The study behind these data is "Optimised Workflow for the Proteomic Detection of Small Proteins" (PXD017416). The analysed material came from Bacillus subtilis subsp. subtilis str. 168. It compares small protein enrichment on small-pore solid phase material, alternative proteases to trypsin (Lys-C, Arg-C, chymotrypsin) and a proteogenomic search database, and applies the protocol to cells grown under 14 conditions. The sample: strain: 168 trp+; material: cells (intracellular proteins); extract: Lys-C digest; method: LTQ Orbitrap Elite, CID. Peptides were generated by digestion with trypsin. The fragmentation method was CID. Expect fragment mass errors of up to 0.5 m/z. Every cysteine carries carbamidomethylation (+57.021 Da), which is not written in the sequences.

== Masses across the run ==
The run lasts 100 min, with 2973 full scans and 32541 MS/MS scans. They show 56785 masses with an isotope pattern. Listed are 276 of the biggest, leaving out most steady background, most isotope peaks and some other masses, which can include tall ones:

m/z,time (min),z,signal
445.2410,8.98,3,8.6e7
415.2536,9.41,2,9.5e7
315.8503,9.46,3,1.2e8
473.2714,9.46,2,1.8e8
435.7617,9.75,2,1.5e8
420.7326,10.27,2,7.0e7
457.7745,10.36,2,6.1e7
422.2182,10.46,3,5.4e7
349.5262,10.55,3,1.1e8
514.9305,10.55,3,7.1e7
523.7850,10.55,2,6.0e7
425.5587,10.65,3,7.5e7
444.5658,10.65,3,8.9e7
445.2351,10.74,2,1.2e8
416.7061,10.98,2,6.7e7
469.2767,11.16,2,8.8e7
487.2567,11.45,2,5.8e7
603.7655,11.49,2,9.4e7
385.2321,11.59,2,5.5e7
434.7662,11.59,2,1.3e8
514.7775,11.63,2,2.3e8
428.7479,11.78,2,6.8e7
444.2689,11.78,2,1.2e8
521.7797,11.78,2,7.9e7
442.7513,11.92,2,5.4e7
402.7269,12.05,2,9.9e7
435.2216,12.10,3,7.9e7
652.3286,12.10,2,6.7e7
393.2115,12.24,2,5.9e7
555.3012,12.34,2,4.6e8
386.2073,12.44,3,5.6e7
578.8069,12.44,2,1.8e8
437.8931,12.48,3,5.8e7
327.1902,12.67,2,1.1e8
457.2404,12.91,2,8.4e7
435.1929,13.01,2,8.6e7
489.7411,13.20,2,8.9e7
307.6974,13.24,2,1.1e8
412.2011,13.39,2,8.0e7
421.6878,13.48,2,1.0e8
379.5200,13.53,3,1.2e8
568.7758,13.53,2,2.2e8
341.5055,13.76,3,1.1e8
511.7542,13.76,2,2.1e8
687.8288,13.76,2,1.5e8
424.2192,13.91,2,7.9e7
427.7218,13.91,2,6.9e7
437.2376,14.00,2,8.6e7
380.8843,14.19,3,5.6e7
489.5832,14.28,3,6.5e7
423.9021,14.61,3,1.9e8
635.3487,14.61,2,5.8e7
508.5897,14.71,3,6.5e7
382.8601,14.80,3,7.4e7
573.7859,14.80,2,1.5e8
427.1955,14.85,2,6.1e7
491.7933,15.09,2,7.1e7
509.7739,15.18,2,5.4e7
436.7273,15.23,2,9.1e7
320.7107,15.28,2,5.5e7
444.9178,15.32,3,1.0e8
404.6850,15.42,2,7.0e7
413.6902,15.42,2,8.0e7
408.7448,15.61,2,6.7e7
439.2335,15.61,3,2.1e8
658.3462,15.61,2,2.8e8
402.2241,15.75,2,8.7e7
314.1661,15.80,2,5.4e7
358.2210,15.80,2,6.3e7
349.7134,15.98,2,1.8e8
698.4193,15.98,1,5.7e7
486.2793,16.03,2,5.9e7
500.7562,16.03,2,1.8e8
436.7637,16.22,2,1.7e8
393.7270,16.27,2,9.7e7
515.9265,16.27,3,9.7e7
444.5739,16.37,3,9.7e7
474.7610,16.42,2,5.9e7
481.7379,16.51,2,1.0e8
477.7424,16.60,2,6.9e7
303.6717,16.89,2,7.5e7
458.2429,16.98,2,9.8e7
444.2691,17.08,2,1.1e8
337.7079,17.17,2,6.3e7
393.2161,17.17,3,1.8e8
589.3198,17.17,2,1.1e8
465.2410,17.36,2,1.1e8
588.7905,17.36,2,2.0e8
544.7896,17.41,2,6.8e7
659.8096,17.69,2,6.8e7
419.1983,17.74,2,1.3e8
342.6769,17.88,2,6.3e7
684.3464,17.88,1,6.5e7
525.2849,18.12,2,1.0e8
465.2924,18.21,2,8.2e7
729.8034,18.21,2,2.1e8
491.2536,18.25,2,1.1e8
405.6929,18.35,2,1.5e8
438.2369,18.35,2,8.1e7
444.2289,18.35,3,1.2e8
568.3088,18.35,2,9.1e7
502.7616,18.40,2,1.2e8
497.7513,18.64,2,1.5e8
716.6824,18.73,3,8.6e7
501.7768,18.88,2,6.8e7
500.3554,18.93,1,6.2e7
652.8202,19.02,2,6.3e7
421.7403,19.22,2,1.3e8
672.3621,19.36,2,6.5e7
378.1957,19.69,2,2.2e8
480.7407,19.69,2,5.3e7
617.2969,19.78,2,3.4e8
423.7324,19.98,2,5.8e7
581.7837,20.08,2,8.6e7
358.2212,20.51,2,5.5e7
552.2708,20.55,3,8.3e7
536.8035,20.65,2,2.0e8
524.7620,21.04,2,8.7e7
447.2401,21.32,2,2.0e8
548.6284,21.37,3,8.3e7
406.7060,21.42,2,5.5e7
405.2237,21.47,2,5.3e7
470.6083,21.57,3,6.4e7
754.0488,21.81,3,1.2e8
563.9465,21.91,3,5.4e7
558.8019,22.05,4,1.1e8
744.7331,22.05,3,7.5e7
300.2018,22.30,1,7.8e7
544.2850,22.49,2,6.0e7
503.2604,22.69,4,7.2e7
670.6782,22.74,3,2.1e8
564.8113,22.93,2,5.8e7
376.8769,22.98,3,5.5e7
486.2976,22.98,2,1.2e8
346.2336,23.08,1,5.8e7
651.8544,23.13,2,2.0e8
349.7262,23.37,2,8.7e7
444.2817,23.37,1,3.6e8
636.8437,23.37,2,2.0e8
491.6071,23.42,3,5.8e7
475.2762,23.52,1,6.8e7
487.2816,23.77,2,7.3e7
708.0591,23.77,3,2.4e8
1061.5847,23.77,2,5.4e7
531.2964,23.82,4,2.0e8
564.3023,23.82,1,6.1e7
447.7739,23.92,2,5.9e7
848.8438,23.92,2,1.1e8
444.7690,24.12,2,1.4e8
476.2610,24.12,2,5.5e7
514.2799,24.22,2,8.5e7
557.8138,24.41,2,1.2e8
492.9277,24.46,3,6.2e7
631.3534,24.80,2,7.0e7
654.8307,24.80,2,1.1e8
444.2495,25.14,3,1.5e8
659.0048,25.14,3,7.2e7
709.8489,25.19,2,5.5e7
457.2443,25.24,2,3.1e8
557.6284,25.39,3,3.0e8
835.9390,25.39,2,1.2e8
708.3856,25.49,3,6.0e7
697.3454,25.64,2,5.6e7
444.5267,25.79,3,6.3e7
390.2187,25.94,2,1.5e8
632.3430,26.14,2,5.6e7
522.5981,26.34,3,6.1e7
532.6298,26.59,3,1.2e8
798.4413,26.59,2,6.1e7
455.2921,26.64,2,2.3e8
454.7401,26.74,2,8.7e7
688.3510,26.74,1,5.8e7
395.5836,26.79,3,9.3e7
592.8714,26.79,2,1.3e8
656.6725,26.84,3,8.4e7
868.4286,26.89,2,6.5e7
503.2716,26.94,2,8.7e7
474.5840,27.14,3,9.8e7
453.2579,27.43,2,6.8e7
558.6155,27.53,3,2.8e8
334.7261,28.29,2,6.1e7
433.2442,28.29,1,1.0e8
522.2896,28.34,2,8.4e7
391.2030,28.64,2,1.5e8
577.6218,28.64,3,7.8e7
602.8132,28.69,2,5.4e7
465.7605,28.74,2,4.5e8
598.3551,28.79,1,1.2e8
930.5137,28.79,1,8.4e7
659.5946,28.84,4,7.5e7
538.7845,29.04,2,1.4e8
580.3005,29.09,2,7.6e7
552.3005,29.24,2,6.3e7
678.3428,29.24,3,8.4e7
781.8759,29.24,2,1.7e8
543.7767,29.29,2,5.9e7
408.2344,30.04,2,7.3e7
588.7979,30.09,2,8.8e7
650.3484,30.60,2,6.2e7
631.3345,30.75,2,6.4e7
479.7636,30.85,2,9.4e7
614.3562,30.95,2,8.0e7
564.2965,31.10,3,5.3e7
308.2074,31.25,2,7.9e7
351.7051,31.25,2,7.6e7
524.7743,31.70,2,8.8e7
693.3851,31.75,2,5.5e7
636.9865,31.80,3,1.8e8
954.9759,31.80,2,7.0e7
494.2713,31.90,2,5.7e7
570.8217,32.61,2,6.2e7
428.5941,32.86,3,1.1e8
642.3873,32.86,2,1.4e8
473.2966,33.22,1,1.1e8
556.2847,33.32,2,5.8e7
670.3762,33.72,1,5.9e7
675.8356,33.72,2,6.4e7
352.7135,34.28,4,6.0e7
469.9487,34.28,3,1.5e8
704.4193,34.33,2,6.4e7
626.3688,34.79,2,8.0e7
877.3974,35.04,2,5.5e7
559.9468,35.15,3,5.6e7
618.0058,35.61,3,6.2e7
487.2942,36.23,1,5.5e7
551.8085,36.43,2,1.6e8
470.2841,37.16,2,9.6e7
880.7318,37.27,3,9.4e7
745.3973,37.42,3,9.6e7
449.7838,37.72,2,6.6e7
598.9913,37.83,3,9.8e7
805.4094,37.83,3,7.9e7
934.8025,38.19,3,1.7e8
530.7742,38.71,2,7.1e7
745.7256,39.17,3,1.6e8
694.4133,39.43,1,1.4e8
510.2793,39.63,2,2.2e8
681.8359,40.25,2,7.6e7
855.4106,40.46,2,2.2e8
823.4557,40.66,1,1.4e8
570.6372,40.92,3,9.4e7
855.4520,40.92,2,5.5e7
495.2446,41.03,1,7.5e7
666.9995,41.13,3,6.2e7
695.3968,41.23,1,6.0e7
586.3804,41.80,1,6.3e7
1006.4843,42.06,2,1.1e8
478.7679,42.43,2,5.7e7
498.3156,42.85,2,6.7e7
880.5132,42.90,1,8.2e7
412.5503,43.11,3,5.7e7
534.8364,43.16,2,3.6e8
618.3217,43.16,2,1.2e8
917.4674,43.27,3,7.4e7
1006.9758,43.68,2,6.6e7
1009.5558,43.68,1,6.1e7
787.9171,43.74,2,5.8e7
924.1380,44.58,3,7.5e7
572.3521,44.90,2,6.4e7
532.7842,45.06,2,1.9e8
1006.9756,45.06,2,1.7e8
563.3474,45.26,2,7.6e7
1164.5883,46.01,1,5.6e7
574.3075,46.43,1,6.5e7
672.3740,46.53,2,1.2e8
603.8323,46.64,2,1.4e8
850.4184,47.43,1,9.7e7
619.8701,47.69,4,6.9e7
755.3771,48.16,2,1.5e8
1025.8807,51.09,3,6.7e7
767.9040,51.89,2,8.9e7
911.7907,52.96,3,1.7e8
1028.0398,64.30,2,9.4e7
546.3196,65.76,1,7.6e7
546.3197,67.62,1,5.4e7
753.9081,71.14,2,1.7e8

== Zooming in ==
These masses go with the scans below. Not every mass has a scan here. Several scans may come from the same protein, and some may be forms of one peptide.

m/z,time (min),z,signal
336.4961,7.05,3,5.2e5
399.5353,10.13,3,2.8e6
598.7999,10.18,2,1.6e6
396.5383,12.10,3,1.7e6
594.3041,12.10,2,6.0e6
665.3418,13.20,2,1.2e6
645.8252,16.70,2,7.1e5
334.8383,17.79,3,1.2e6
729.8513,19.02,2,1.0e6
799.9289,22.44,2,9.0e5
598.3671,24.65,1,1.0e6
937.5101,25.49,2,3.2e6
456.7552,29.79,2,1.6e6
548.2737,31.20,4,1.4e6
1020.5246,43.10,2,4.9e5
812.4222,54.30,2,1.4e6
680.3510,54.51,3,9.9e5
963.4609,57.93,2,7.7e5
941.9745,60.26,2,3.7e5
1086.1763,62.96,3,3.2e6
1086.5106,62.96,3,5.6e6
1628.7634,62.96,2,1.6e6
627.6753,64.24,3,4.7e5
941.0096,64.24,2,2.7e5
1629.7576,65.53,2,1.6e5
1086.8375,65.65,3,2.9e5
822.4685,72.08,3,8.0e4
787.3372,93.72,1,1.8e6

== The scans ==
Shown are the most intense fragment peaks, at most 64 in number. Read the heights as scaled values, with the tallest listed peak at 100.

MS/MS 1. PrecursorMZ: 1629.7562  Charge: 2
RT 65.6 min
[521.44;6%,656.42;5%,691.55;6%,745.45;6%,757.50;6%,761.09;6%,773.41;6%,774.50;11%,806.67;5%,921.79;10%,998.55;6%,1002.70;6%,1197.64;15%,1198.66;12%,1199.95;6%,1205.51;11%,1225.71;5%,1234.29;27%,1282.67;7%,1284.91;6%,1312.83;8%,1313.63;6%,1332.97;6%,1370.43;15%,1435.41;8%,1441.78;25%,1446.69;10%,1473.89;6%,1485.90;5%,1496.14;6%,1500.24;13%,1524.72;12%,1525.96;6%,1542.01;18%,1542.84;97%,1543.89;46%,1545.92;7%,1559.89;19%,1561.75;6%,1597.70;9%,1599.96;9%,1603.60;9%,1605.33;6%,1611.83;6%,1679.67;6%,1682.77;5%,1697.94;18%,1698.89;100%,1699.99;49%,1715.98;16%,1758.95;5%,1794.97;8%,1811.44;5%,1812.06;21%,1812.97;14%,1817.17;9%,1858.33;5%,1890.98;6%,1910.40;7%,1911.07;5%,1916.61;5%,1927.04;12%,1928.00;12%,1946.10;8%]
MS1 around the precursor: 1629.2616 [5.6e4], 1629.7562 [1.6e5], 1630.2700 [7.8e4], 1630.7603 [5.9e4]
Interpretation: EIFEGNTPLSENDIGVTEDQ[+0.9840]FDDAVNFLK with an M+1 precursor (prob. 0.90)
Protein: Uncharacterized protein YjcQ (yjcQ, O31639)
Assignments: y4 (521.44) | y6 (691.55) | b7-H2O (773.41) | b7-NH3 (774.50) | y7 (806.67) | y8 (921.79) | y10 (1197.64) | y10 isotope (1198.66) | y22++ (1234.29) | y23++ (1284.91) | y11 (1312.83) | y11 isotope (1313.63) | y25++ (1370.43) | y12 (1441.78) | b13 (1446.69) | y13-H2O (1524.72) | y13 (1542.84) | y13 isotope (1543.89) | b14 (1559.89) | b15-NH3 (1599.96) | b16-H2O (1697.94) | y15 (1698.89) | y15 isotope (1699.99) | b16 (1715.98) | y16-NH3 (1794.97) | y16 (1812.06) | y16 isotope (1812.97) | b17 (1817.17) | y17 (1927.04) | b18 (1946.10)

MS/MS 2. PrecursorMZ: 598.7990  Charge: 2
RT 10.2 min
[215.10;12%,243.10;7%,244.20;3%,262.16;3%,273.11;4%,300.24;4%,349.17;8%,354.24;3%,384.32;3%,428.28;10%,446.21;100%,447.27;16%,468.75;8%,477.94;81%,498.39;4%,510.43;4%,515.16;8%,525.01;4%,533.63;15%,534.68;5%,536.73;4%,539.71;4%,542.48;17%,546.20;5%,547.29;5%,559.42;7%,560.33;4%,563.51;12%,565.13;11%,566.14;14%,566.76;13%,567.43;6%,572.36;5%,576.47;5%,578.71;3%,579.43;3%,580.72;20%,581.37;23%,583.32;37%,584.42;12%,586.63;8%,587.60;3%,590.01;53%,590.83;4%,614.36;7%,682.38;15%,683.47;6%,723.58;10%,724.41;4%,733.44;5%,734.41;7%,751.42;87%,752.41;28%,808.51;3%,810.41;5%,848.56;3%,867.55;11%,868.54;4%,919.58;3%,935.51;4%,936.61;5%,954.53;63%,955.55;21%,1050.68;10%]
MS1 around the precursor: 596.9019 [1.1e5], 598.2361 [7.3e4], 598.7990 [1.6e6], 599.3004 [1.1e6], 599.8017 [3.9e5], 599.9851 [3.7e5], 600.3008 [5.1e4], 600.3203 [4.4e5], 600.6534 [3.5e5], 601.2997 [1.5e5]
Interpretation: LESGQVHPSDK (prob. 0.99)
Protein: tRNA-2-methylthio-N(6)-dimethylallyladenosine synthase (miaB, O31778)
Assignments: a2 (215.10) | b2 (243.10) | y2 (262.16) | y3 (349.17) | y4-H2O (428.28) | y4 (446.21) | y4 isotope (447.27) | y9++ (477.94) | b5 (515.16) | y10++ (542.48) | y5 (583.32) | y5 isotope (584.42) | parent-H2O++ (590.01) | b6 (614.36) | y6 (682.38) | y6 isotope (683.47) | b7-H2O (733.44) | b7-NH3 (734.41) | b7 (751.42) | b7 isotope (752.41) | y7 (810.41) | b8 (848.56) | y8 (867.55) | y8 isotope (868.54) | b9 (935.51) | y9 (954.53) | y9 isotope (955.55)

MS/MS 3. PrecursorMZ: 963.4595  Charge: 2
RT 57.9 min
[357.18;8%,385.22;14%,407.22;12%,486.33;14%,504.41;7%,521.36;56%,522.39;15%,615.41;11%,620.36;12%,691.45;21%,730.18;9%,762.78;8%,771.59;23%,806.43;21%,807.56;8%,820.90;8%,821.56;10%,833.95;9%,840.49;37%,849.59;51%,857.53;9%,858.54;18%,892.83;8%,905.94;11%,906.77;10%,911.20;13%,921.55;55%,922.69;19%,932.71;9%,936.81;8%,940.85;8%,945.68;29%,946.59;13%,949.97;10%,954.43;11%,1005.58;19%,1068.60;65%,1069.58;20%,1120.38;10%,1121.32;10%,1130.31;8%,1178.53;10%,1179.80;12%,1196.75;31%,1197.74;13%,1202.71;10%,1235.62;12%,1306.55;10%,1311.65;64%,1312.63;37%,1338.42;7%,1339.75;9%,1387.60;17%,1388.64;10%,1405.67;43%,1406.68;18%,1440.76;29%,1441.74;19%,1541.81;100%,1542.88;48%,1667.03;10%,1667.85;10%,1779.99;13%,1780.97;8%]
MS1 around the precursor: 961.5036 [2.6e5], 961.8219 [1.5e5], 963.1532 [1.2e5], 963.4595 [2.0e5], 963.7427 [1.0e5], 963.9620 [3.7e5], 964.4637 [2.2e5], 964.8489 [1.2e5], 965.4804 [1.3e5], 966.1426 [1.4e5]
Interpretation: DIGVTEDQFDDAVNFLK (prob. 0.99)
Protein: Uncharacterized protein YjcQ (yjcQ, O31639)
Assignments: b4 (385.22) | y3 (407.22) | b5 (486.33) | y4-NH3 (504.41) | y4 (521.36) | y4 isotope (522.39) | b6 (615.41) | y5 (620.36) | y6 (691.45) | y13++ (771.59) | y7 (806.43) | y7 isotope (807.56) | y14++ (820.90) | b8-H2O (840.49) | y15++ (849.59) | b8 (858.54) | y16++ (905.94) | y8 (921.55) | y8 isotope (922.69) | parent-H2O++ (954.43) | b9 (1005.58) | y9 (1068.60) | y9 isotope (1069.58) | y10 (1196.75) | y10 isotope (1197.74) | b11 (1235.62) | b12 (1306.55) | y11 (1311.65) | y11 isotope (1312.63) | b13-H2O (1387.60) | b13 (1405.67) | b13 isotope (1406.68) | y12 (1440.76) | y12 isotope (1441.74) | y13 (1541.81) | y13 isotope (1542.88) | b16 (1779.99) | b16 isotope (1780.97)

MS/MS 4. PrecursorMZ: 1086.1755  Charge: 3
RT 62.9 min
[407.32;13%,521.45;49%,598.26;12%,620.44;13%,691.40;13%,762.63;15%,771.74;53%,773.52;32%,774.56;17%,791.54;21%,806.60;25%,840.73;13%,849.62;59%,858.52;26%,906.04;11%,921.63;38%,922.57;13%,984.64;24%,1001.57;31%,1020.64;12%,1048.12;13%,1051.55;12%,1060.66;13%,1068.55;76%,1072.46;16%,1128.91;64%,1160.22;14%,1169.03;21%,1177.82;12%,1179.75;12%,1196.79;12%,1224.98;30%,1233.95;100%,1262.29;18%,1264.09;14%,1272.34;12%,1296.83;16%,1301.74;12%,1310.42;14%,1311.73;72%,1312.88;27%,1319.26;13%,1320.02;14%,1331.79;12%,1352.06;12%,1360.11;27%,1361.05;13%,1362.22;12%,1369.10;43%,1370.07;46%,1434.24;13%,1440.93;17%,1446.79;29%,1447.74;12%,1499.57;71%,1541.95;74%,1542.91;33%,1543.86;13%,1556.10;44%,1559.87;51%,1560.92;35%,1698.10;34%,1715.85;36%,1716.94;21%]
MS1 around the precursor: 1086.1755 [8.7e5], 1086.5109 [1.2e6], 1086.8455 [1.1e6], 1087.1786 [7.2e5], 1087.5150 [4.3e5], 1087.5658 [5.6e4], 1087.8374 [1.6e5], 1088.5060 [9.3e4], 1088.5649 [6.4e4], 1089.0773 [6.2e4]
Compared with scan 3, this peptide measures about 1330.60 Da heavier. Recurring here: that scan's y8, y9, y10, y11, y12, y13, y15++ and y16++. Shifted by that mass: that scan's b4 to 1715.85 (b16 here).
Interpretation: EIFEGNTPLSENDIGVTEDQFDDAVNFLK (prob. 0.99)
Protein: Uncharacterized protein YjcQ (yjcQ, O31639)
Assignments: y3 (407.32) | y4 (521.45) | y5 (620.44) | b14-H2O++ or y13++ (771.74) | b7-H2O (773.52) | b7-H2O isotope (774.56) | b7 (791.54) | y7 (806.60) | y15-H2O++ (840.73) | y15++ (849.62) | b16++ (858.52) | y16++ (906.04) | y8 (921.63) | y8 isotope (922.57) | b9-NH3 (984.64) | b9 (1001.57) | y18++ (1020.64) | y9-NH3 (1051.55) | a10 (1060.66) | y9 (1068.55) | y20++ (1128.91) | y10-NH3 (1179.75) | y10 (1196.79) | y22++ (1233.95) | b24-H2O++ (1310.42) | y11 (1311.73) | y11 isotope (1312.88) | b24++ (1319.26) | b12 (1331.79) | b25++ (1369.10) | y25++ (1370.07) | y26++ (1434.24) | y12 (1440.93) | b13 (1446.79) | b13 isotope (1447.74) | b27++ (1499.57) | y13 (1541.95) | y13 isotope (1542.91) | b28++ (1556.10) | b14 (1559.87) | b14 isotope (1560.92) | b16 (1715.85) | b16 isotope (1716.94)

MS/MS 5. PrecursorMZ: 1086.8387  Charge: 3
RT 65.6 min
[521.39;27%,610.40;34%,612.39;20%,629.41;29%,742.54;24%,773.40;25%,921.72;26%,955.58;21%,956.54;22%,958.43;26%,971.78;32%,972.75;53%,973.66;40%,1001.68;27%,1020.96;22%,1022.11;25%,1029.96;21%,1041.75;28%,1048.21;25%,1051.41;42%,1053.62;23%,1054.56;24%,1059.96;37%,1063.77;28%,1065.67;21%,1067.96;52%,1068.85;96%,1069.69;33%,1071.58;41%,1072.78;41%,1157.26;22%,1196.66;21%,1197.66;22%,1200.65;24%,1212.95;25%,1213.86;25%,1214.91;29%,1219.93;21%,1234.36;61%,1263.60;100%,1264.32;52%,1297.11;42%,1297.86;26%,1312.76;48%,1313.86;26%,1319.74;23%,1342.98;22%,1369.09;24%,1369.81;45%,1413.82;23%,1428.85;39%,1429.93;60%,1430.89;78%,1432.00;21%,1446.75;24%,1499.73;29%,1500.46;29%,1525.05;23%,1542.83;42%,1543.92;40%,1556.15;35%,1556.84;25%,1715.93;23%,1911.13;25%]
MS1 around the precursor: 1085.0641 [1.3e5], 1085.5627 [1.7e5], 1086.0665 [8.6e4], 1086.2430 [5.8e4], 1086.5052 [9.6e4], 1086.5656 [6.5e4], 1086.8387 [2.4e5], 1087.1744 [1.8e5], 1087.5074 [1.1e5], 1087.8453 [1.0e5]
Interpretation: EIFEGNTPLSENDIGVTEDQ[+0.9840]FDDAVNFLK with an M+1 precursor (prob. 0.90)
Protein: Uncharacterized protein YjcQ (yjcQ, O31639)
Assignments: y4 (521.39) | b7-H2O (773.40) | y8 (921.72) | b9 (1001.68) | y18++ (1020.96) | b19-H2O++ (1022.11) | y9 (1068.85) | y9 isotope (1069.69) | b10-NH3 (1071.58) | y10 (1197.66) | b11-NH3 (1200.65) | y22++ (1234.36) | y11 (1312.76) | y11 isotope (1313.86) | b24++ (1319.74) | b25++ (1369.09) | b13 (1446.75) | y13 (1542.83) | y13 isotope (1543.92) | b16 (1715.93)

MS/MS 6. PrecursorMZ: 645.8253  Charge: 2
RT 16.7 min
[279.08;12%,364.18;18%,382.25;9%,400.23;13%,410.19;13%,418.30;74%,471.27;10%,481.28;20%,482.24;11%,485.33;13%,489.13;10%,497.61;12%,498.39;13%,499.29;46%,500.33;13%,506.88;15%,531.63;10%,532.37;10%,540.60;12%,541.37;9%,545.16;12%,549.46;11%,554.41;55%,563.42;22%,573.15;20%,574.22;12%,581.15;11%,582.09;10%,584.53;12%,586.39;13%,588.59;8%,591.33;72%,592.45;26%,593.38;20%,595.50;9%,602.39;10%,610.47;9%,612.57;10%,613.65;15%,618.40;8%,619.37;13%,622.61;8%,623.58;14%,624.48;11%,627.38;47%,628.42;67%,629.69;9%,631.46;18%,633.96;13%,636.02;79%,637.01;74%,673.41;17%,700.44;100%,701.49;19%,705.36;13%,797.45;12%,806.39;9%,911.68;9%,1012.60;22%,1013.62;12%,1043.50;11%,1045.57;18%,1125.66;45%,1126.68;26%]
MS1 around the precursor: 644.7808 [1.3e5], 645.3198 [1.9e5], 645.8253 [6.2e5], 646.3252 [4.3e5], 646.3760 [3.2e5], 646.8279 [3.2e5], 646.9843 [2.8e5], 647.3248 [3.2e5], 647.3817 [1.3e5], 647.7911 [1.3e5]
Interpretation: RQSITNPNTIM[+15.9949] (prob. 0.99)
Protein: Chaperone protein DnaK (dnaK, P17820)
Assignments: y2 (279.08) | b4 (485.33) | b5 (586.39) | y5 (591.33) | y5 isotope (592.45) | b6 (700.44) | b6 isotope (701.49) | y6 (705.36) | b7 (797.45) | y7 (806.39) | b8 (911.68) | b9 (1012.60) | b9 isotope (1013.62) | b10 (1125.66) | b10 isotope (1126.68)

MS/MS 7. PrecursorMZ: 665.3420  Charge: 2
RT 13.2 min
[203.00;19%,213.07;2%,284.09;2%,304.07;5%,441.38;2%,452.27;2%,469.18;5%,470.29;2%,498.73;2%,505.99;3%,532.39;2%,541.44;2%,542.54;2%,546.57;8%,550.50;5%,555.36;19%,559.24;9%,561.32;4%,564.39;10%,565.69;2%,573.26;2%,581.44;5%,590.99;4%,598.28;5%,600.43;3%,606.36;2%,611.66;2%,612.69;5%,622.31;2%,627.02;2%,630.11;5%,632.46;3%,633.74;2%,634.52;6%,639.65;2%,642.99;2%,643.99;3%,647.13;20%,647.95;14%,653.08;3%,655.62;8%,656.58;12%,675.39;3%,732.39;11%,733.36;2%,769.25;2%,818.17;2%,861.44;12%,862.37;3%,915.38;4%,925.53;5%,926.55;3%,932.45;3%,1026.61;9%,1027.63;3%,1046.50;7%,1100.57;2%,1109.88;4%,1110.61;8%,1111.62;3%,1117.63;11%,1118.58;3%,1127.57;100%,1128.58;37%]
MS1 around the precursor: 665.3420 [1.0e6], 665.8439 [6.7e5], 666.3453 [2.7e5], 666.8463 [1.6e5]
Interpretation: VIANAEGNRTTPS (prob. 0.99)
Protein: Chaperone protein DnaK (dnaK, P17820)
Assignments: y2 (203.00) | b2 (213.07) | y3 (304.07) | b5-NH3 (452.27) | b5 (469.18) | b5 isotope (470.29) | b11-H2O++ (555.36) | y11++ (559.24) | y5 (561.32) | b11++ (564.39) | b6-NH3 (581.44) | b6 (598.28) | parent-H2O++ (656.58) | y6 (675.39) | y7 (732.39) | y7 isotope (733.36) | b8 (769.25) | y8 (861.44) | y8 isotope (862.37) | y9-NH3 (915.38) | b9 (925.53) | b9 isotope (926.55) | y9 (932.45) | b10 (1026.61) | b10 isotope (1027.63) | y10 (1046.50) | b11-NH3 (1110.61) | b11-NH3 isotope (1111.62) | y11 (1117.63) | y11 isotope (1118.58) | b11 (1127.57) | b11 isotope (1128.58)

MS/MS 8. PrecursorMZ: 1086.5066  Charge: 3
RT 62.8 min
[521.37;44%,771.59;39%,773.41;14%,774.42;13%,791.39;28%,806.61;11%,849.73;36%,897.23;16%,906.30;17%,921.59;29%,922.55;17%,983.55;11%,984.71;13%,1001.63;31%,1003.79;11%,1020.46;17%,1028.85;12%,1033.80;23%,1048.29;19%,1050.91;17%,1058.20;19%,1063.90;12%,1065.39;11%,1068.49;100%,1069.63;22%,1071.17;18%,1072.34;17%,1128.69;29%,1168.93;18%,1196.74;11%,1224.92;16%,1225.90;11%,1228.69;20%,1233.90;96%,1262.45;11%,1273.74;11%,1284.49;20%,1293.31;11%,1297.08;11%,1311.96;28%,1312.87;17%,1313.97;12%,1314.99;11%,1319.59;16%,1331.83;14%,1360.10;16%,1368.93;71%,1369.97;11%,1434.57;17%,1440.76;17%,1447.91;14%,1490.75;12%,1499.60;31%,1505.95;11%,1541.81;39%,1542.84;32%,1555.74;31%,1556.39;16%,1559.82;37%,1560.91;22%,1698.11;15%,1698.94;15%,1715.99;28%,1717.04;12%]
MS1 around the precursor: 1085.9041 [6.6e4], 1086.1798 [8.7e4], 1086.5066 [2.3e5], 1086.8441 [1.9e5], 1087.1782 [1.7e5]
Compared with scan 4, this peptide measures about 0.99 Da heavier. Shared peaks include that scan's y9, y10, y11, y12, y13, y15++, y16++ and y22++.
Interpretation: EIFEGNTPLSEN[+0.9840]DIGVTEDQFDDAVNFLK (prob. 0.60)
Protein: Uncharacterized protein YjcQ (yjcQ, O31639), if the peptide is right
Assignments: y4 (521.37) | y13++ (771.59) | b7-H2O (773.41) | b7 (791.39) | y7 (806.61) | y15++ (849.73) | y16-H2O++ (897.23) | y16++ (906.30) | y8 (921.59) | y8 isotope (922.55) | b9-H2O (983.55) | b9 (1001.63) | y9 (1068.49) | y9 isotope (1069.63) | y10 (1196.74) | y22++ (1233.90) | b23++ or y23++ (1284.49) | y11 (1311.96) | y11 isotope (1312.87) | b24++ (1319.59) | b25++ (1368.93) | y12 (1440.76) | b13 (1447.91) | b27-H2O++ (1490.75) | y13 (1541.81) | y13 isotope (1542.84)

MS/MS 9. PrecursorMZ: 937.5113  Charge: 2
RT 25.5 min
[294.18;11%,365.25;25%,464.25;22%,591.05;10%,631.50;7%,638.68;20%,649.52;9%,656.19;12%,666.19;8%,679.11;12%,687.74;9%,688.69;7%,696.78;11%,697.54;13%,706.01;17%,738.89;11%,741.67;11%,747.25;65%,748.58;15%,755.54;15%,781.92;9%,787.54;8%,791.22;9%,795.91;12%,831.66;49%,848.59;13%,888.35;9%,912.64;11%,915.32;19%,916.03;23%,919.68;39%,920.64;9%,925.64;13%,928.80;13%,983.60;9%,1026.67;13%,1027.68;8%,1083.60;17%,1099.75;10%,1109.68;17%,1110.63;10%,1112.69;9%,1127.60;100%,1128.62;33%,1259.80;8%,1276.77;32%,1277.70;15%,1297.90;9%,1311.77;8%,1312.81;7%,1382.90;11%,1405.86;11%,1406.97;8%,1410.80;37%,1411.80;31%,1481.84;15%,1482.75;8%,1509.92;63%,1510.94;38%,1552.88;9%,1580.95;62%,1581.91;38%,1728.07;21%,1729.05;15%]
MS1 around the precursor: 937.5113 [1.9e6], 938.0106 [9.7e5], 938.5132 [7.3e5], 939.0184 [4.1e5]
Compared with scan 7, the neutral mass is about 544.34 Da heavier. Shared peaks include that scan's b9, b10 and b11. Moved by the same mass, divided by the ion's charge: that scan's y2 to 747.25 (y7 here), y3 to 848.59 (y8 here), y7 to 1276.77 (y12 here), y8 to 1405.86 (y13 here), y11++ to 831.66 (y16++ here).
Interpretation: VIANAEGNRTTPSVVAFK (prob. 0.99)
Protein: Chaperone protein DnaK (dnaK, P17820)
Assignments: y2 (294.18) | y3 (365.25) | y4 (464.25) | b14++ (706.01) | y14++ (738.89) | y7 (747.25) | b15++ (755.54) | b16++ (791.22) | y15++ (795.91) | y16++ (831.66) | y8 (848.59) | y17++ (888.35) | b9 (925.64) | parent-H2O++ (928.80) | b10 (1026.67) | b10 isotope (1027.68) | b11-H2O (1109.68) | b11 (1127.60) | b11 isotope (1128.62) | y12-NH3 (1259.80) | y12 (1276.77) | y12 isotope (1277.70) | b13 (1311.77) | b13 isotope (1312.81) | y13 (1405.86) | y13 isotope (1406.97) | b14 (1410.80) | b14 isotope (1411.80) | a15 (1481.84) | b15 (1509.92) | b15 isotope (1510.94) | a16 (1552.88) | b16 (1580.95) | b16 isotope (1581.91) | b17 (1728.07) | b17 isotope (1729.05)

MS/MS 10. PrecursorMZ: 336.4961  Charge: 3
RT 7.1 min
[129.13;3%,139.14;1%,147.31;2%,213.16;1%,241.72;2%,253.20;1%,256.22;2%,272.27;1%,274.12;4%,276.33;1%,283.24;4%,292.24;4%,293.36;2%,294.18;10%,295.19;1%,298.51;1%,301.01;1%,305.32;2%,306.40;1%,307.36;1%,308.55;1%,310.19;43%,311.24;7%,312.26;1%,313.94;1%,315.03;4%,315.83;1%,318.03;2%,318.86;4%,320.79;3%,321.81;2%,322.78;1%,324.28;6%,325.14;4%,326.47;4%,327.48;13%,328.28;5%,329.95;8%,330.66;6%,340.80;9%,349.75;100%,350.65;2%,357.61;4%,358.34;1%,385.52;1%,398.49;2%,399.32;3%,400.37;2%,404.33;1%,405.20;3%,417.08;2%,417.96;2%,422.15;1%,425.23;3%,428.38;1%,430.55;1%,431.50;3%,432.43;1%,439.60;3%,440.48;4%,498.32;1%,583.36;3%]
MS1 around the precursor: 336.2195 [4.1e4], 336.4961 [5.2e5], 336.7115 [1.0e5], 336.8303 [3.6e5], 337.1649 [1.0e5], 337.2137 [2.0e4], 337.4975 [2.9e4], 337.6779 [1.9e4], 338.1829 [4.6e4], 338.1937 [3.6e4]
Interpretation: RHMGTDYK (prob. 0.98)
Protein: Chaperone protein DnaK (dnaK, P17820)
Assignments: b2 (294.18) | y2 (310.19) | b6-H2O++ (340.80) | b6++ (349.75) | y6++ (357.61)

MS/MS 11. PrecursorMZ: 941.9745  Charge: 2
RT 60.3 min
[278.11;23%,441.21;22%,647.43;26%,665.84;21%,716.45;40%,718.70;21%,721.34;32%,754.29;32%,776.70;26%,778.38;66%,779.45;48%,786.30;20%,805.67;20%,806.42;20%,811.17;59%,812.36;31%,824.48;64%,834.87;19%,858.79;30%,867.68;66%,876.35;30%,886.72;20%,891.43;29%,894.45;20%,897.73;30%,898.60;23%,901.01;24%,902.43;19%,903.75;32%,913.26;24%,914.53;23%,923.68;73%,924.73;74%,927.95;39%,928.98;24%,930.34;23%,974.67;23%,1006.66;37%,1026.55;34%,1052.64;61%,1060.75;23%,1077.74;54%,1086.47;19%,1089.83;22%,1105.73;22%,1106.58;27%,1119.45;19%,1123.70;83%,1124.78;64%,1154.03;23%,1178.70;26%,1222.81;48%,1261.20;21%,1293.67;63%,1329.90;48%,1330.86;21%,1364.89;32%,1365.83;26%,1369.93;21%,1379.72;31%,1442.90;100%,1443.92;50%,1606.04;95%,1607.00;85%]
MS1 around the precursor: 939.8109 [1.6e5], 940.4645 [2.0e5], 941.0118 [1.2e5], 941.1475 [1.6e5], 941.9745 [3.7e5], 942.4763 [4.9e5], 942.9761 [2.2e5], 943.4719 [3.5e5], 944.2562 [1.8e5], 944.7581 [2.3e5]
Interpretation: LIDGDFVAEVNRLYQM (prob. 0.99)
Protein: Precorrin-2 dehydrogenase (sirC, O34813)
Assignments: y3 (441.21) | y6 (824.48) | b15++ (867.68) | y7 (923.68) | y8 (1052.64) | y9-H2O (1105.73) | y9-NH3 (1106.58) | y9 (1123.70) | y9 isotope (1124.78) | y10 (1222.81) | b12 (1329.90) | b12 isotope (1330.86) | y11 (1369.93) | b13 (1442.90) | b13 isotope (1443.92) | b14 (1606.04) | b14 isotope (1607.00)

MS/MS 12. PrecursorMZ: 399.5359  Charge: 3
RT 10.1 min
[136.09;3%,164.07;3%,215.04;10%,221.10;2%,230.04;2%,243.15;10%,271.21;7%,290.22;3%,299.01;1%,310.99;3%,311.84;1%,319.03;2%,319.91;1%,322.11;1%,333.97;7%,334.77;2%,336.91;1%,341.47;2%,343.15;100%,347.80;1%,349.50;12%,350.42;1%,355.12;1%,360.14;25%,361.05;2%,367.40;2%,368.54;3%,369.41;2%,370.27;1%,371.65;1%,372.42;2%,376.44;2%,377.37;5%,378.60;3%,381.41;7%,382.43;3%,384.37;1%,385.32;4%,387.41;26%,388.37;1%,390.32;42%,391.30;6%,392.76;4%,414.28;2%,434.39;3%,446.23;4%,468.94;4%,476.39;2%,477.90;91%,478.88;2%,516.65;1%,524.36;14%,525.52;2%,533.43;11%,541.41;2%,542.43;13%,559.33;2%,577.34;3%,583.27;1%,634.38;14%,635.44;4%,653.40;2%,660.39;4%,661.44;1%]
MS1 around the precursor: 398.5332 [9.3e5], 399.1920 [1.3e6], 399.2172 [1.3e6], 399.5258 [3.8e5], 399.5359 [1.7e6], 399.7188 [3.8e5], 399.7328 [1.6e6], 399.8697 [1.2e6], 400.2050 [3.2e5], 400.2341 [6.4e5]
The same neutral mass as scan 2, in a different charge state and at about the same time. Recurring here: that scan's b2, y3, y4, y9++ and y10++.
Interpretation: LESGQVHPSDK (prob. 0.99)
Protein: tRNA-2-methylthio-N(6)-dimethylallyladenosine synthase (miaB, O31778)
Assignments: a2 or y4-H2O++ (215.04) | b2 (243.15) | y3 (349.50) | y3 isotope (350.42) | b7++ (376.44) | b4 (387.41) | b4 isotope (388.37) | y8++ (434.39) | y4 (446.23) | y9++ (477.90) | y10-H2O++ (533.43) | y10++ (542.43)

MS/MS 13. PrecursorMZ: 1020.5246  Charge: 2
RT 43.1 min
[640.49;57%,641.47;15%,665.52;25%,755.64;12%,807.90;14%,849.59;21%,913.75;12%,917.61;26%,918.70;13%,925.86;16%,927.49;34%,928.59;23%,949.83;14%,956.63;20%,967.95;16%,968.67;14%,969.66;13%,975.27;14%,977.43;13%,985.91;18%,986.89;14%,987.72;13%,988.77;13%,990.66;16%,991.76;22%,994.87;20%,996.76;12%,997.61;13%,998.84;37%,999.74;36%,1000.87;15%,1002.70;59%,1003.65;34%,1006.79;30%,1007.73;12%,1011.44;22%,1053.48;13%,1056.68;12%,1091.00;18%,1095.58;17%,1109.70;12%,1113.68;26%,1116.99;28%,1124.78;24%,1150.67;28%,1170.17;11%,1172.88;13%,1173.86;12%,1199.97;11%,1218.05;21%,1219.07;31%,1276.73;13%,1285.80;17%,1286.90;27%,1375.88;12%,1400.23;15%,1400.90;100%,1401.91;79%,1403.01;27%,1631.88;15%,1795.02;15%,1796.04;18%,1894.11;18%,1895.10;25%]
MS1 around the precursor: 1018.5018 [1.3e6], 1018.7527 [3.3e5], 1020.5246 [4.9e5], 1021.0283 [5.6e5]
Interpretation: LTFFRVYSGTLDSGSYVK (prob. 0.99)
Protein: Elongation factor G (fusA, P80868)
Assignments: y6 (640.49) | y6 isotope (641.47) | b5 (665.52) | y16++ (913.75) | b7 (927.49) | b7 isotope (928.59) | b8-NH3 (997.61) | y11 (1113.68) | y12 (1276.73) | b11 (1285.80) | y13 (1375.88) | b12 (1400.90) | b12 isotope (1401.91) | b15 (1631.88) | b16 (1795.02) | b16 isotope (1796.04) | b17 (1894.11) | b17 isotope (1895.10)

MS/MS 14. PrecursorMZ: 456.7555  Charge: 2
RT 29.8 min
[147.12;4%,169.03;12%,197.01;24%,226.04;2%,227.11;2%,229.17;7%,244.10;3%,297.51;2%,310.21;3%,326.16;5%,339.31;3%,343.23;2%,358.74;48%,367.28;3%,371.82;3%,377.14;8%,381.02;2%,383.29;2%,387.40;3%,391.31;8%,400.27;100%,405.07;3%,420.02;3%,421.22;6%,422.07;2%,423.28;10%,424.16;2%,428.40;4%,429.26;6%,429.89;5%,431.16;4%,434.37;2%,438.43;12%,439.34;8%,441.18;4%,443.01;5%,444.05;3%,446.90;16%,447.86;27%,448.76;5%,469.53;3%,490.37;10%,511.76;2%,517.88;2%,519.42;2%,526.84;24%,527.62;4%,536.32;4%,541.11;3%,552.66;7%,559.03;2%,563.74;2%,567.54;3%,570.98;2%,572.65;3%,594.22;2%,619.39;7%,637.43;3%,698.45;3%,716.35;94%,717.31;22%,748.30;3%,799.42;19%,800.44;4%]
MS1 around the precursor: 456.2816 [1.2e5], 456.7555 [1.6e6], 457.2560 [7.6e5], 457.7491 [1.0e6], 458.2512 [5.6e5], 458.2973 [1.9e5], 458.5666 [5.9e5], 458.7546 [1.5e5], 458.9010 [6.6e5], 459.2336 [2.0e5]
Interpretation: [+26.0157]-LGPELTEK (prob. 0.25)
Protein: Uncharacterized protein YjcQ (yjcQ, O31639), if the peptide is right
Assignments: y1 (147.12) | a2 (169.03) | b2 (197.01) | y6++ (358.74) | y3 (377.14) | b4 (423.28) | b4 isotope (424.16) | parent-H2O++ (447.86) | y4 (490.37) | b5 (536.32) | b6 (637.43) | y6-H2O (698.45) | y6 (716.35) | y6 isotope (717.31) | b7-H2O (748.30)

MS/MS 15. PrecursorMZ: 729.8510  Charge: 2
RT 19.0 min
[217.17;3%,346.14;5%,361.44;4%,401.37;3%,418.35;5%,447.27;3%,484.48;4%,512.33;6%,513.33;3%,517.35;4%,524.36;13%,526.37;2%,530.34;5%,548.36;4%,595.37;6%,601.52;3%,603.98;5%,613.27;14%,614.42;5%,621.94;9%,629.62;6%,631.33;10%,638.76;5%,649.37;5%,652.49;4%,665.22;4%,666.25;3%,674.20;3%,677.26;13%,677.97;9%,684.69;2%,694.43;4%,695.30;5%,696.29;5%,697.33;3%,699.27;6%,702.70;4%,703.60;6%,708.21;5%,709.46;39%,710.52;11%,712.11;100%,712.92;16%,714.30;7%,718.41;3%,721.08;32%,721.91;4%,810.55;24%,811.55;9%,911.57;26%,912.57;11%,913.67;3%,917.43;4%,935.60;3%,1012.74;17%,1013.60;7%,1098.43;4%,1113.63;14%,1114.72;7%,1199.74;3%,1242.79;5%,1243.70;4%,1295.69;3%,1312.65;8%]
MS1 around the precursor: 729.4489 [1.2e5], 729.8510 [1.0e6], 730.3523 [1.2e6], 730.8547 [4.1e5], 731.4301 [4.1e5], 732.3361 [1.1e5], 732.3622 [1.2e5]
Interpretation: SEETTTTGQYTIK (prob. 0.99)
Protein: Cell wall-binding protein YocH (yocH, O34669)
Assignments: b2 (217.17) | b3 (346.14) | y3 (361.44) | b4 (447.27) | y4 (524.36) | b5-H2O (530.34) | b5 (548.36) | y11++ (621.94) | b6-H2O (631.33) | b6 (649.37) | y5 (652.49) | y6 (709.46) | y6 isotope (710.52) | parent-H2O++ (721.08) | y7 (810.55) | y7 isotope (811.55) | y8 (911.57) | y8 isotope (912.57) | b9-H2O (917.43) | b9 (935.60) | y9 (1012.74) | y9 isotope (1013.60) | b10 (1098.43) | y10 (1113.63) | y10 isotope (1114.72) | y11 (1242.79) | y11 isotope (1243.70) | b12-NH3 (1295.69) | b12 (1312.65)

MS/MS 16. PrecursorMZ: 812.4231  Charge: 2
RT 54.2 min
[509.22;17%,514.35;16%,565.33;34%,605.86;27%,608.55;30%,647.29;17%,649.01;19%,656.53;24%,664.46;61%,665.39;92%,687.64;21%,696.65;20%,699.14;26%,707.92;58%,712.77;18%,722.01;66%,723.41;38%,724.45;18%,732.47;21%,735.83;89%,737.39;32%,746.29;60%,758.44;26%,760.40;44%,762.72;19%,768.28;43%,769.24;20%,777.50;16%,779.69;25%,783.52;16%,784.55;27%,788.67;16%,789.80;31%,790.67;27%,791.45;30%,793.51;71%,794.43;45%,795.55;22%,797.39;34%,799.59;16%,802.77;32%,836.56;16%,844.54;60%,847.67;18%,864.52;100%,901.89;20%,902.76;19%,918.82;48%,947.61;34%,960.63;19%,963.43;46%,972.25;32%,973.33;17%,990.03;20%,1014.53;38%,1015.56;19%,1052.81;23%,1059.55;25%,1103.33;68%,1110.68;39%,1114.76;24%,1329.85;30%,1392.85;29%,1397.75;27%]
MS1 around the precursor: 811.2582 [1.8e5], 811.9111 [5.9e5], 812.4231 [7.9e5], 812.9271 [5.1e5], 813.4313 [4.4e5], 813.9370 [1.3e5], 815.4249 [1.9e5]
Relative to scan 11, the neutral mass is about 259.10 Da lighter. The peaks in common include that scan's b12. Shifted by that mass: that scan's y6 to 565.33 (y4 here), y7 to 664.46 (y5 here), y8 to 793.51 (y6 here), y9 to 864.52 (y7 here), y10 to 963.43 (y8 here).
Interpretation: LIDGDFVAEVNRLY (prob. 0.99)
Protein: Precorrin-2 dehydrogenase (sirC, O34813)
Assignments: b5 (514.35) | y4 (565.33) | y5 (664.46) | b12++ (665.39) | b13++ (722.01) | a7 (732.47) | b7 (760.40) | y6 (793.51) | y6 isotope (794.43) | y7 (864.52) | b9 (960.63) | y8 (963.43) | b10 (1059.55) | y9 (1110.68) | b12 (1329.85) | y12 (1397.75)

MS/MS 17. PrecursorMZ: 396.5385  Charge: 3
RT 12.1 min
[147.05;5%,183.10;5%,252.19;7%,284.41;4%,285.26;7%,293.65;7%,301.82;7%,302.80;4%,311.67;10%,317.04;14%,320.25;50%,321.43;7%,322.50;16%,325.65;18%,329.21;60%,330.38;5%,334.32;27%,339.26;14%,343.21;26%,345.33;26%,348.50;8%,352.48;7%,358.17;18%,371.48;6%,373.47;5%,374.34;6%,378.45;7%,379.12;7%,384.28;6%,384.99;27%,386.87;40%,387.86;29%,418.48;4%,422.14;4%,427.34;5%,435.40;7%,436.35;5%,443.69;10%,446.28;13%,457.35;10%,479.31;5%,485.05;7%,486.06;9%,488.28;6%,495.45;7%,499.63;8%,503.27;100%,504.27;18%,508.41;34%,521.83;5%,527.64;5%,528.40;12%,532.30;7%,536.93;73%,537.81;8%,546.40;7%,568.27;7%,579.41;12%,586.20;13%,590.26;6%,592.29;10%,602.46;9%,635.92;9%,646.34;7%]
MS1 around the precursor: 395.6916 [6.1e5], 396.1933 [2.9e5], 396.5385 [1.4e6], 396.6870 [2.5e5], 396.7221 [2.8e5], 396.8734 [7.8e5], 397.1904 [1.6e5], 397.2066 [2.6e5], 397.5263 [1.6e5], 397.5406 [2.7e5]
Interpretation: DGERQVGEVAK (prob. 0.99)
Protein: Chaperone protein DnaK (dnaK, P17820) (or a close relative)
Assignments: y1 (147.05) | y5++ (252.19) | y3 (317.04) | b6-H2O++ (334.32) | y9+++ (339.26) | b6++ (343.21) | y8++ (443.69) | y4 (446.28) | y5 (503.27) | y5 isotope (504.27) | y9++ (508.41) | y10++ (536.93) | b5 (586.20) | y6 (602.46)

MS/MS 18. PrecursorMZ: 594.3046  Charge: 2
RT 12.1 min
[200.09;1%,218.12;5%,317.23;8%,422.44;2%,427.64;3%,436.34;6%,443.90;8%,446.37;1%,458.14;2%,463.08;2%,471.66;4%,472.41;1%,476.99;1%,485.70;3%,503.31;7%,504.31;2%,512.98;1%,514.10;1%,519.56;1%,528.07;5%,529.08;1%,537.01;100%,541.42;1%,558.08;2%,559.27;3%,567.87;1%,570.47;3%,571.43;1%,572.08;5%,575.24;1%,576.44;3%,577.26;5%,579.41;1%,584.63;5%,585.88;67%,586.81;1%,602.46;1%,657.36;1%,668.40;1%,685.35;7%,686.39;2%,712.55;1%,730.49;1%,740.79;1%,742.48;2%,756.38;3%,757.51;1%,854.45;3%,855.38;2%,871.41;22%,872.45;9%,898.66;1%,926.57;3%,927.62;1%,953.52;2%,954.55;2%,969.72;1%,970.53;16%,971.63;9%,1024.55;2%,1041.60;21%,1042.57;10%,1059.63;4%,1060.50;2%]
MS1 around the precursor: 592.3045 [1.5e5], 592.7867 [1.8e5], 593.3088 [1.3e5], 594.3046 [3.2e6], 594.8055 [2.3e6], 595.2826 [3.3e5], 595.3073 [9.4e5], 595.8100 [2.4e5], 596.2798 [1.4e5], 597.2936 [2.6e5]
Same neutral mass as scan 17, in a different charge state and at about the same time. Recurring here: that scan's y3, y5, y8++ and y10++.
Interpretation: DGERQVGEVAK (prob. 0.99)
Protein: Chaperone protein DnaK (dnaK, P17820) (or a close relative)
Assignments: y2 (218.12) | y3 (317.23) | y8++ (443.90) | b4 (458.14) | y5 (503.31) | y5 isotope (504.31) | y10++ (537.01) | b6 (685.35) | b6 isotope (686.39) | b7 (742.48) | b8-NH3 (854.45) | b8 (871.41) | b8 isotope (872.45) | b9 (970.53) | b9 isotope (971.63) | b10-NH3 (1024.55) | b10 (1041.60) | b10 isotope (1042.57)

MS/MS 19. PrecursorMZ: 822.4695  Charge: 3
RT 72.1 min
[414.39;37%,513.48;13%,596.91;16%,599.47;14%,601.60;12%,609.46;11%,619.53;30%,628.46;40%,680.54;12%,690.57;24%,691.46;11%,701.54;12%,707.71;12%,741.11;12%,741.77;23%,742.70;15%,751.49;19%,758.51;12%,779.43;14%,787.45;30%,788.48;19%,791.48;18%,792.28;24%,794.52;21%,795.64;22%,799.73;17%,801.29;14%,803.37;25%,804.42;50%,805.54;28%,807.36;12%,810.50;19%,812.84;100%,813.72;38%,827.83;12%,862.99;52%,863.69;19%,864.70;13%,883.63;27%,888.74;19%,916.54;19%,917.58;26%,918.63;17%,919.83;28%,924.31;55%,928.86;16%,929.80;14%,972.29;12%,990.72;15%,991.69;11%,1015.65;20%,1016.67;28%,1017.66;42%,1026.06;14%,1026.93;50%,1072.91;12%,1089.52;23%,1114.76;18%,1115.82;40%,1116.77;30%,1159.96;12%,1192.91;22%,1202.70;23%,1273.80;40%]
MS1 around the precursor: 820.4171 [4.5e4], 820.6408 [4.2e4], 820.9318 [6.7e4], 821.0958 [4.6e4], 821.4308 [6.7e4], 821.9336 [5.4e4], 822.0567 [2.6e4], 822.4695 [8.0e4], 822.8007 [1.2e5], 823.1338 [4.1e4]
Interpretation: STGGVGDTTTLVLAPLVAALDVPVAK (prob. 0.90)
Protein: Pyrimidine-nucleoside phosphorylase (pdp, P39142)
Assignments: y4 (414.39) | y5 (513.48) | y6 (628.46) | b17++ (792.28) | b18++ (827.83) | b19++ (862.99) | y9 (883.63) | b20++ (919.83) | b11 (990.72) | b11 isotope (991.69) | b22-H2O++ (1017.66) | b22++ (1026.93) | b24-H2O++ (1115.82) | y12 (1192.91) | b13 (1202.70) | b14 (1273.80)

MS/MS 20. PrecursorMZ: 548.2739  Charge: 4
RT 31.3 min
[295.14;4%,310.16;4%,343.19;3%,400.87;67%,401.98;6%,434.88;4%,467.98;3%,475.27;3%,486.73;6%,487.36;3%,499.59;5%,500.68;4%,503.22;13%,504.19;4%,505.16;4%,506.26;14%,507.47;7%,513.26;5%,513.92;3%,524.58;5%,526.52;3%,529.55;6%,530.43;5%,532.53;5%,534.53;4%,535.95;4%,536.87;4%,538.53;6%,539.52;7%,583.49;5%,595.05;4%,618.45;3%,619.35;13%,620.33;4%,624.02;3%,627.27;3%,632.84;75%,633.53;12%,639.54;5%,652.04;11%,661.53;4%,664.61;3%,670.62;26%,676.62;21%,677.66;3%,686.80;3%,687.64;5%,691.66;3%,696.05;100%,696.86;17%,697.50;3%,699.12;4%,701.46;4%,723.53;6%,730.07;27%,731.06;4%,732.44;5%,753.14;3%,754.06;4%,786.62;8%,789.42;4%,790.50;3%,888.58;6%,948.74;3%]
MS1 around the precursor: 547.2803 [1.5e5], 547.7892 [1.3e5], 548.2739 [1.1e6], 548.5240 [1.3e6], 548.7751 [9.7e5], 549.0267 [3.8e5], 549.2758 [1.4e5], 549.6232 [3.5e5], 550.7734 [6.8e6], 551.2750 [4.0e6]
Interpretation: REGYIIGVHYSDDRPHLY (prob. 0.99)
Protein: Uncharacterized protein YjcQ (yjcQ, O31639)
Assignments: y2 (295.14) | b3 (343.19) | y6++ (400.87) | b4 (506.26) | b5 (619.35) | b5 isotope (620.33) | b16+++ (632.84) | y10++ (652.04) | b17+++ (670.62) | b12++ (696.05) | y11++ (701.46) | y12++ (730.07) | b6 (732.44) | y13++ (786.62) | b7 (789.42) | b7 isotope (790.50) | b8 (888.58)

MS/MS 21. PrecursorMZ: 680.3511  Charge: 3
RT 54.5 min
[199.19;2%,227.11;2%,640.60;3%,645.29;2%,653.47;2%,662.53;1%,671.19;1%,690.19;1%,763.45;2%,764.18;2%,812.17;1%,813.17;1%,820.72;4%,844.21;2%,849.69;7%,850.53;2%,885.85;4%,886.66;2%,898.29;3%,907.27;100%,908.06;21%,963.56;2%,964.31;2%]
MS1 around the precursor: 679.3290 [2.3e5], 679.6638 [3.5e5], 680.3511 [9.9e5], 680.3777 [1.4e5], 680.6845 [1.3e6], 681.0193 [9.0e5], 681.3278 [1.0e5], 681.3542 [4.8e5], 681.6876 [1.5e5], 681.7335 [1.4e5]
Interpretation: LIDGDFVAEVNRLYQMR (prob. 0.90)
Protein: Precorrin-2 dehydrogenase (sirC, O34813)
Assignments: y10++ (640.60) | y12++ (763.45) | y13++ (820.72) | y14++ (849.69) | y15++ (907.27)

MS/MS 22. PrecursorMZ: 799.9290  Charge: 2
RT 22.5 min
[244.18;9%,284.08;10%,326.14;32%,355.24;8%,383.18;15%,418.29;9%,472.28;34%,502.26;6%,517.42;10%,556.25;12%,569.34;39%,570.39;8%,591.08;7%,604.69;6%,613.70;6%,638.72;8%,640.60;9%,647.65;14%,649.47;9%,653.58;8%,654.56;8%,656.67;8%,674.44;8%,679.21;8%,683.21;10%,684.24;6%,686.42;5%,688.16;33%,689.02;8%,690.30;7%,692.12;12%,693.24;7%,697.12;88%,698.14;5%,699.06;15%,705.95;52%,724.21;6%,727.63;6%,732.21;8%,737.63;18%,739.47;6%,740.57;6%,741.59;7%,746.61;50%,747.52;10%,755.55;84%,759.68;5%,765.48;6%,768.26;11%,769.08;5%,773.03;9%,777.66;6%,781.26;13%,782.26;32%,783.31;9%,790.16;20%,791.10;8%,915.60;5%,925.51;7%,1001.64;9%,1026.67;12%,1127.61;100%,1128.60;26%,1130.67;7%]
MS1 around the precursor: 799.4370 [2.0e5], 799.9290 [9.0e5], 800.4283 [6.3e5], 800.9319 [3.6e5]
Compared with scan 7, the neutral mass is about 269.17 Da heavier. The peaks in common include scan 7's b9, b10 and b11. Moved by the same mass: that scan's y2 to 472.28 (y5 here), y7 to 1001.64 (y10 here), y8 to 1130.67 (y11 here).
Interpretation: VIANAEGNRTTPSVVA (prob. 0.99)
Protein: Chaperone protein DnaK (dnaK, P17820)
Assignments: b3 (284.08) | y5 (472.28) | y13-H2O++ (649.47) | y7 (674.44) | b14++ (705.95) | b15++ (755.55) | b9 (925.51) | y10 (1001.64) | b10 (1026.67) | b11 (1127.61) | b11 isotope (1128.60) | y11 (1130.67)

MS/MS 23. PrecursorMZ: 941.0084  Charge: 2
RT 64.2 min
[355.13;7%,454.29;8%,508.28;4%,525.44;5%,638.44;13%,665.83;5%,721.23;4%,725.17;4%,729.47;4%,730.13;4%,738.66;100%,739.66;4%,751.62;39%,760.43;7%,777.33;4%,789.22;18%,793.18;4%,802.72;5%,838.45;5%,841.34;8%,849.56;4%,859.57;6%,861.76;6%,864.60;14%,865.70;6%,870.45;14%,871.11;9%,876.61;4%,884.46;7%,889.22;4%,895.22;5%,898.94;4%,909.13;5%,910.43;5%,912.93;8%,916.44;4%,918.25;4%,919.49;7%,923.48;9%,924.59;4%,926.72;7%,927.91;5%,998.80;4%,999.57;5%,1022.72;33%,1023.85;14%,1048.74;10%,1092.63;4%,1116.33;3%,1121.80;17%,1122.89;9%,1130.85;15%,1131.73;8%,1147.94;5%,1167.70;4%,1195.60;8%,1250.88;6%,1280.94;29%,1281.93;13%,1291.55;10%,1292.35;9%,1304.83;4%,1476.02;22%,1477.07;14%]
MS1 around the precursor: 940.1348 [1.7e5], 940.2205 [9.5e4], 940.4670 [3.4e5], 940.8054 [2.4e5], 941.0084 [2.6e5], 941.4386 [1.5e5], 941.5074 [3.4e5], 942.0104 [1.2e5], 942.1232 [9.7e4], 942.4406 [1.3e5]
Interpretation: [+26.0157]-DYTPQEVSAIILQHLK (prob. 0.85)
Protein: Chaperone protein DnaK (dnaK, P17820)
Assignments: y4-NH3 (508.28) | y4 (525.44) | y5 (638.44) | y13++ (738.66) | y6 (751.62) | b6 (760.43) | y14++ (789.22) | b7-H2O (841.34) | b7 (859.57) | y7 (864.60) | y7 isotope (865.70) | y15++ (870.45) | b9-H2O (999.57) | y9 (1022.72) | y9 isotope (1023.85) | y10 (1121.80) | y10 isotope (1122.89) | b10 (1130.85) | b10 isotope (1131.73) | y11 (1250.88) | y13 (1476.02) | y13 isotope (1477.07)

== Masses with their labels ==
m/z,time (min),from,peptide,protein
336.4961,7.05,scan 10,RHMGTDYK,dnaK
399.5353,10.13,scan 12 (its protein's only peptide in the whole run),LESGQVHPSDK,miaB (rests on one peptide)
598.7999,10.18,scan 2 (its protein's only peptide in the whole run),LESGQVHPSDK,miaB (rests on one peptide)
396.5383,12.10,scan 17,DGERQVGEVAK,dnaK (or a close relative)
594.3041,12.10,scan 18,DGERQVGEVAK,dnaK (or a close relative)
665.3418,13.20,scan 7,VIANAEGNRTTPS,dnaK
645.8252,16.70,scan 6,RQSITNPNTIM[+15.9949],dnaK
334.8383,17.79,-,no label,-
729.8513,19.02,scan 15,SEETTTTGQYTIK,yocH
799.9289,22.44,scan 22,VIANAEGNRTTPSVVA,dnaK
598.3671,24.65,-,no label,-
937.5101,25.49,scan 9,VIANAEGNRTTPSVVAFK,dnaK
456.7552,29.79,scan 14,[+26.0157]-LGPELTEK (only a guess),"yjcQ, if the peptide is right"
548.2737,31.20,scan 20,REGYIIGVHYSDDRPHLY,yjcQ
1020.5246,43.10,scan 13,LTFFRVYSGTLDSGSYVK,fusA
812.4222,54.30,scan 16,LIDGDFVAEVNRLY,sirC
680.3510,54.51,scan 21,LIDGDFVAEVNRLYQMR,sirC
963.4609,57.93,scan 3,DIGVTEDQFDDAVNFLK,yjcQ
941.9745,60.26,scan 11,LIDGDFVAEVNRLYQM,sirC
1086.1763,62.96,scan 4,EIFEGNTPLSENDIGVTEDQFDDAVNFLK,yjcQ
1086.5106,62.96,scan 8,EIFEGNTPLSEN[+0.9840]DIGVTEDQFDDAVNFLK (uncertain),"yjcQ, if the peptide is right"
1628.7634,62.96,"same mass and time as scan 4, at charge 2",EIFEGNTPLSENDIGVTEDQFDDAVNFLK,yjcQ
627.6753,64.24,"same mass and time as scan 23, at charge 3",[+26.0157]-DYTPQEVSAIILQHLK,dnaK
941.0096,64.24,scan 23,[+26.0157]-DYTPQEVSAIILQHLK,dnaK
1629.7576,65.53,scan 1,EIFEGNTPLSENDIGVTEDQ[+0.9840]FDDAVNFLK with an M+1 precursor,yjcQ
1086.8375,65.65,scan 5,EIFEGNTPLSENDIGVTEDQ[+0.9840]FDDAVNFLK with an M+1 precursor,yjcQ
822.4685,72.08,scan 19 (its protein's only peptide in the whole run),STGGVGDTTTLVLAPLVAALDVPVAK,pdp (rests on one peptide)
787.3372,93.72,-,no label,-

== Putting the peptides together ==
- Scans 1, 3, 4, 5 and 20: 3 peptides of Uncharacterized protein YjcQ (yjcQ, O31639). These scans cover residues 13-59 of its 94 residues. Scans 8 and 14 may belong here too.
- Scans 6, 7, 9, 10, 17, 18, 22 and 23: 7 peptides of Chaperone protein DnaK (dnaK, P17820). These scans cover residues 26-65, 69-76 and 83-98 of its 611 residues. 1 of the peptides could also come from a close relative.
- Scans 11, 16 and 21: 3 peptides of Precorrin-2 dehydrogenase (sirC, O34813). These scans cover residues 143-159 of its 162 residues.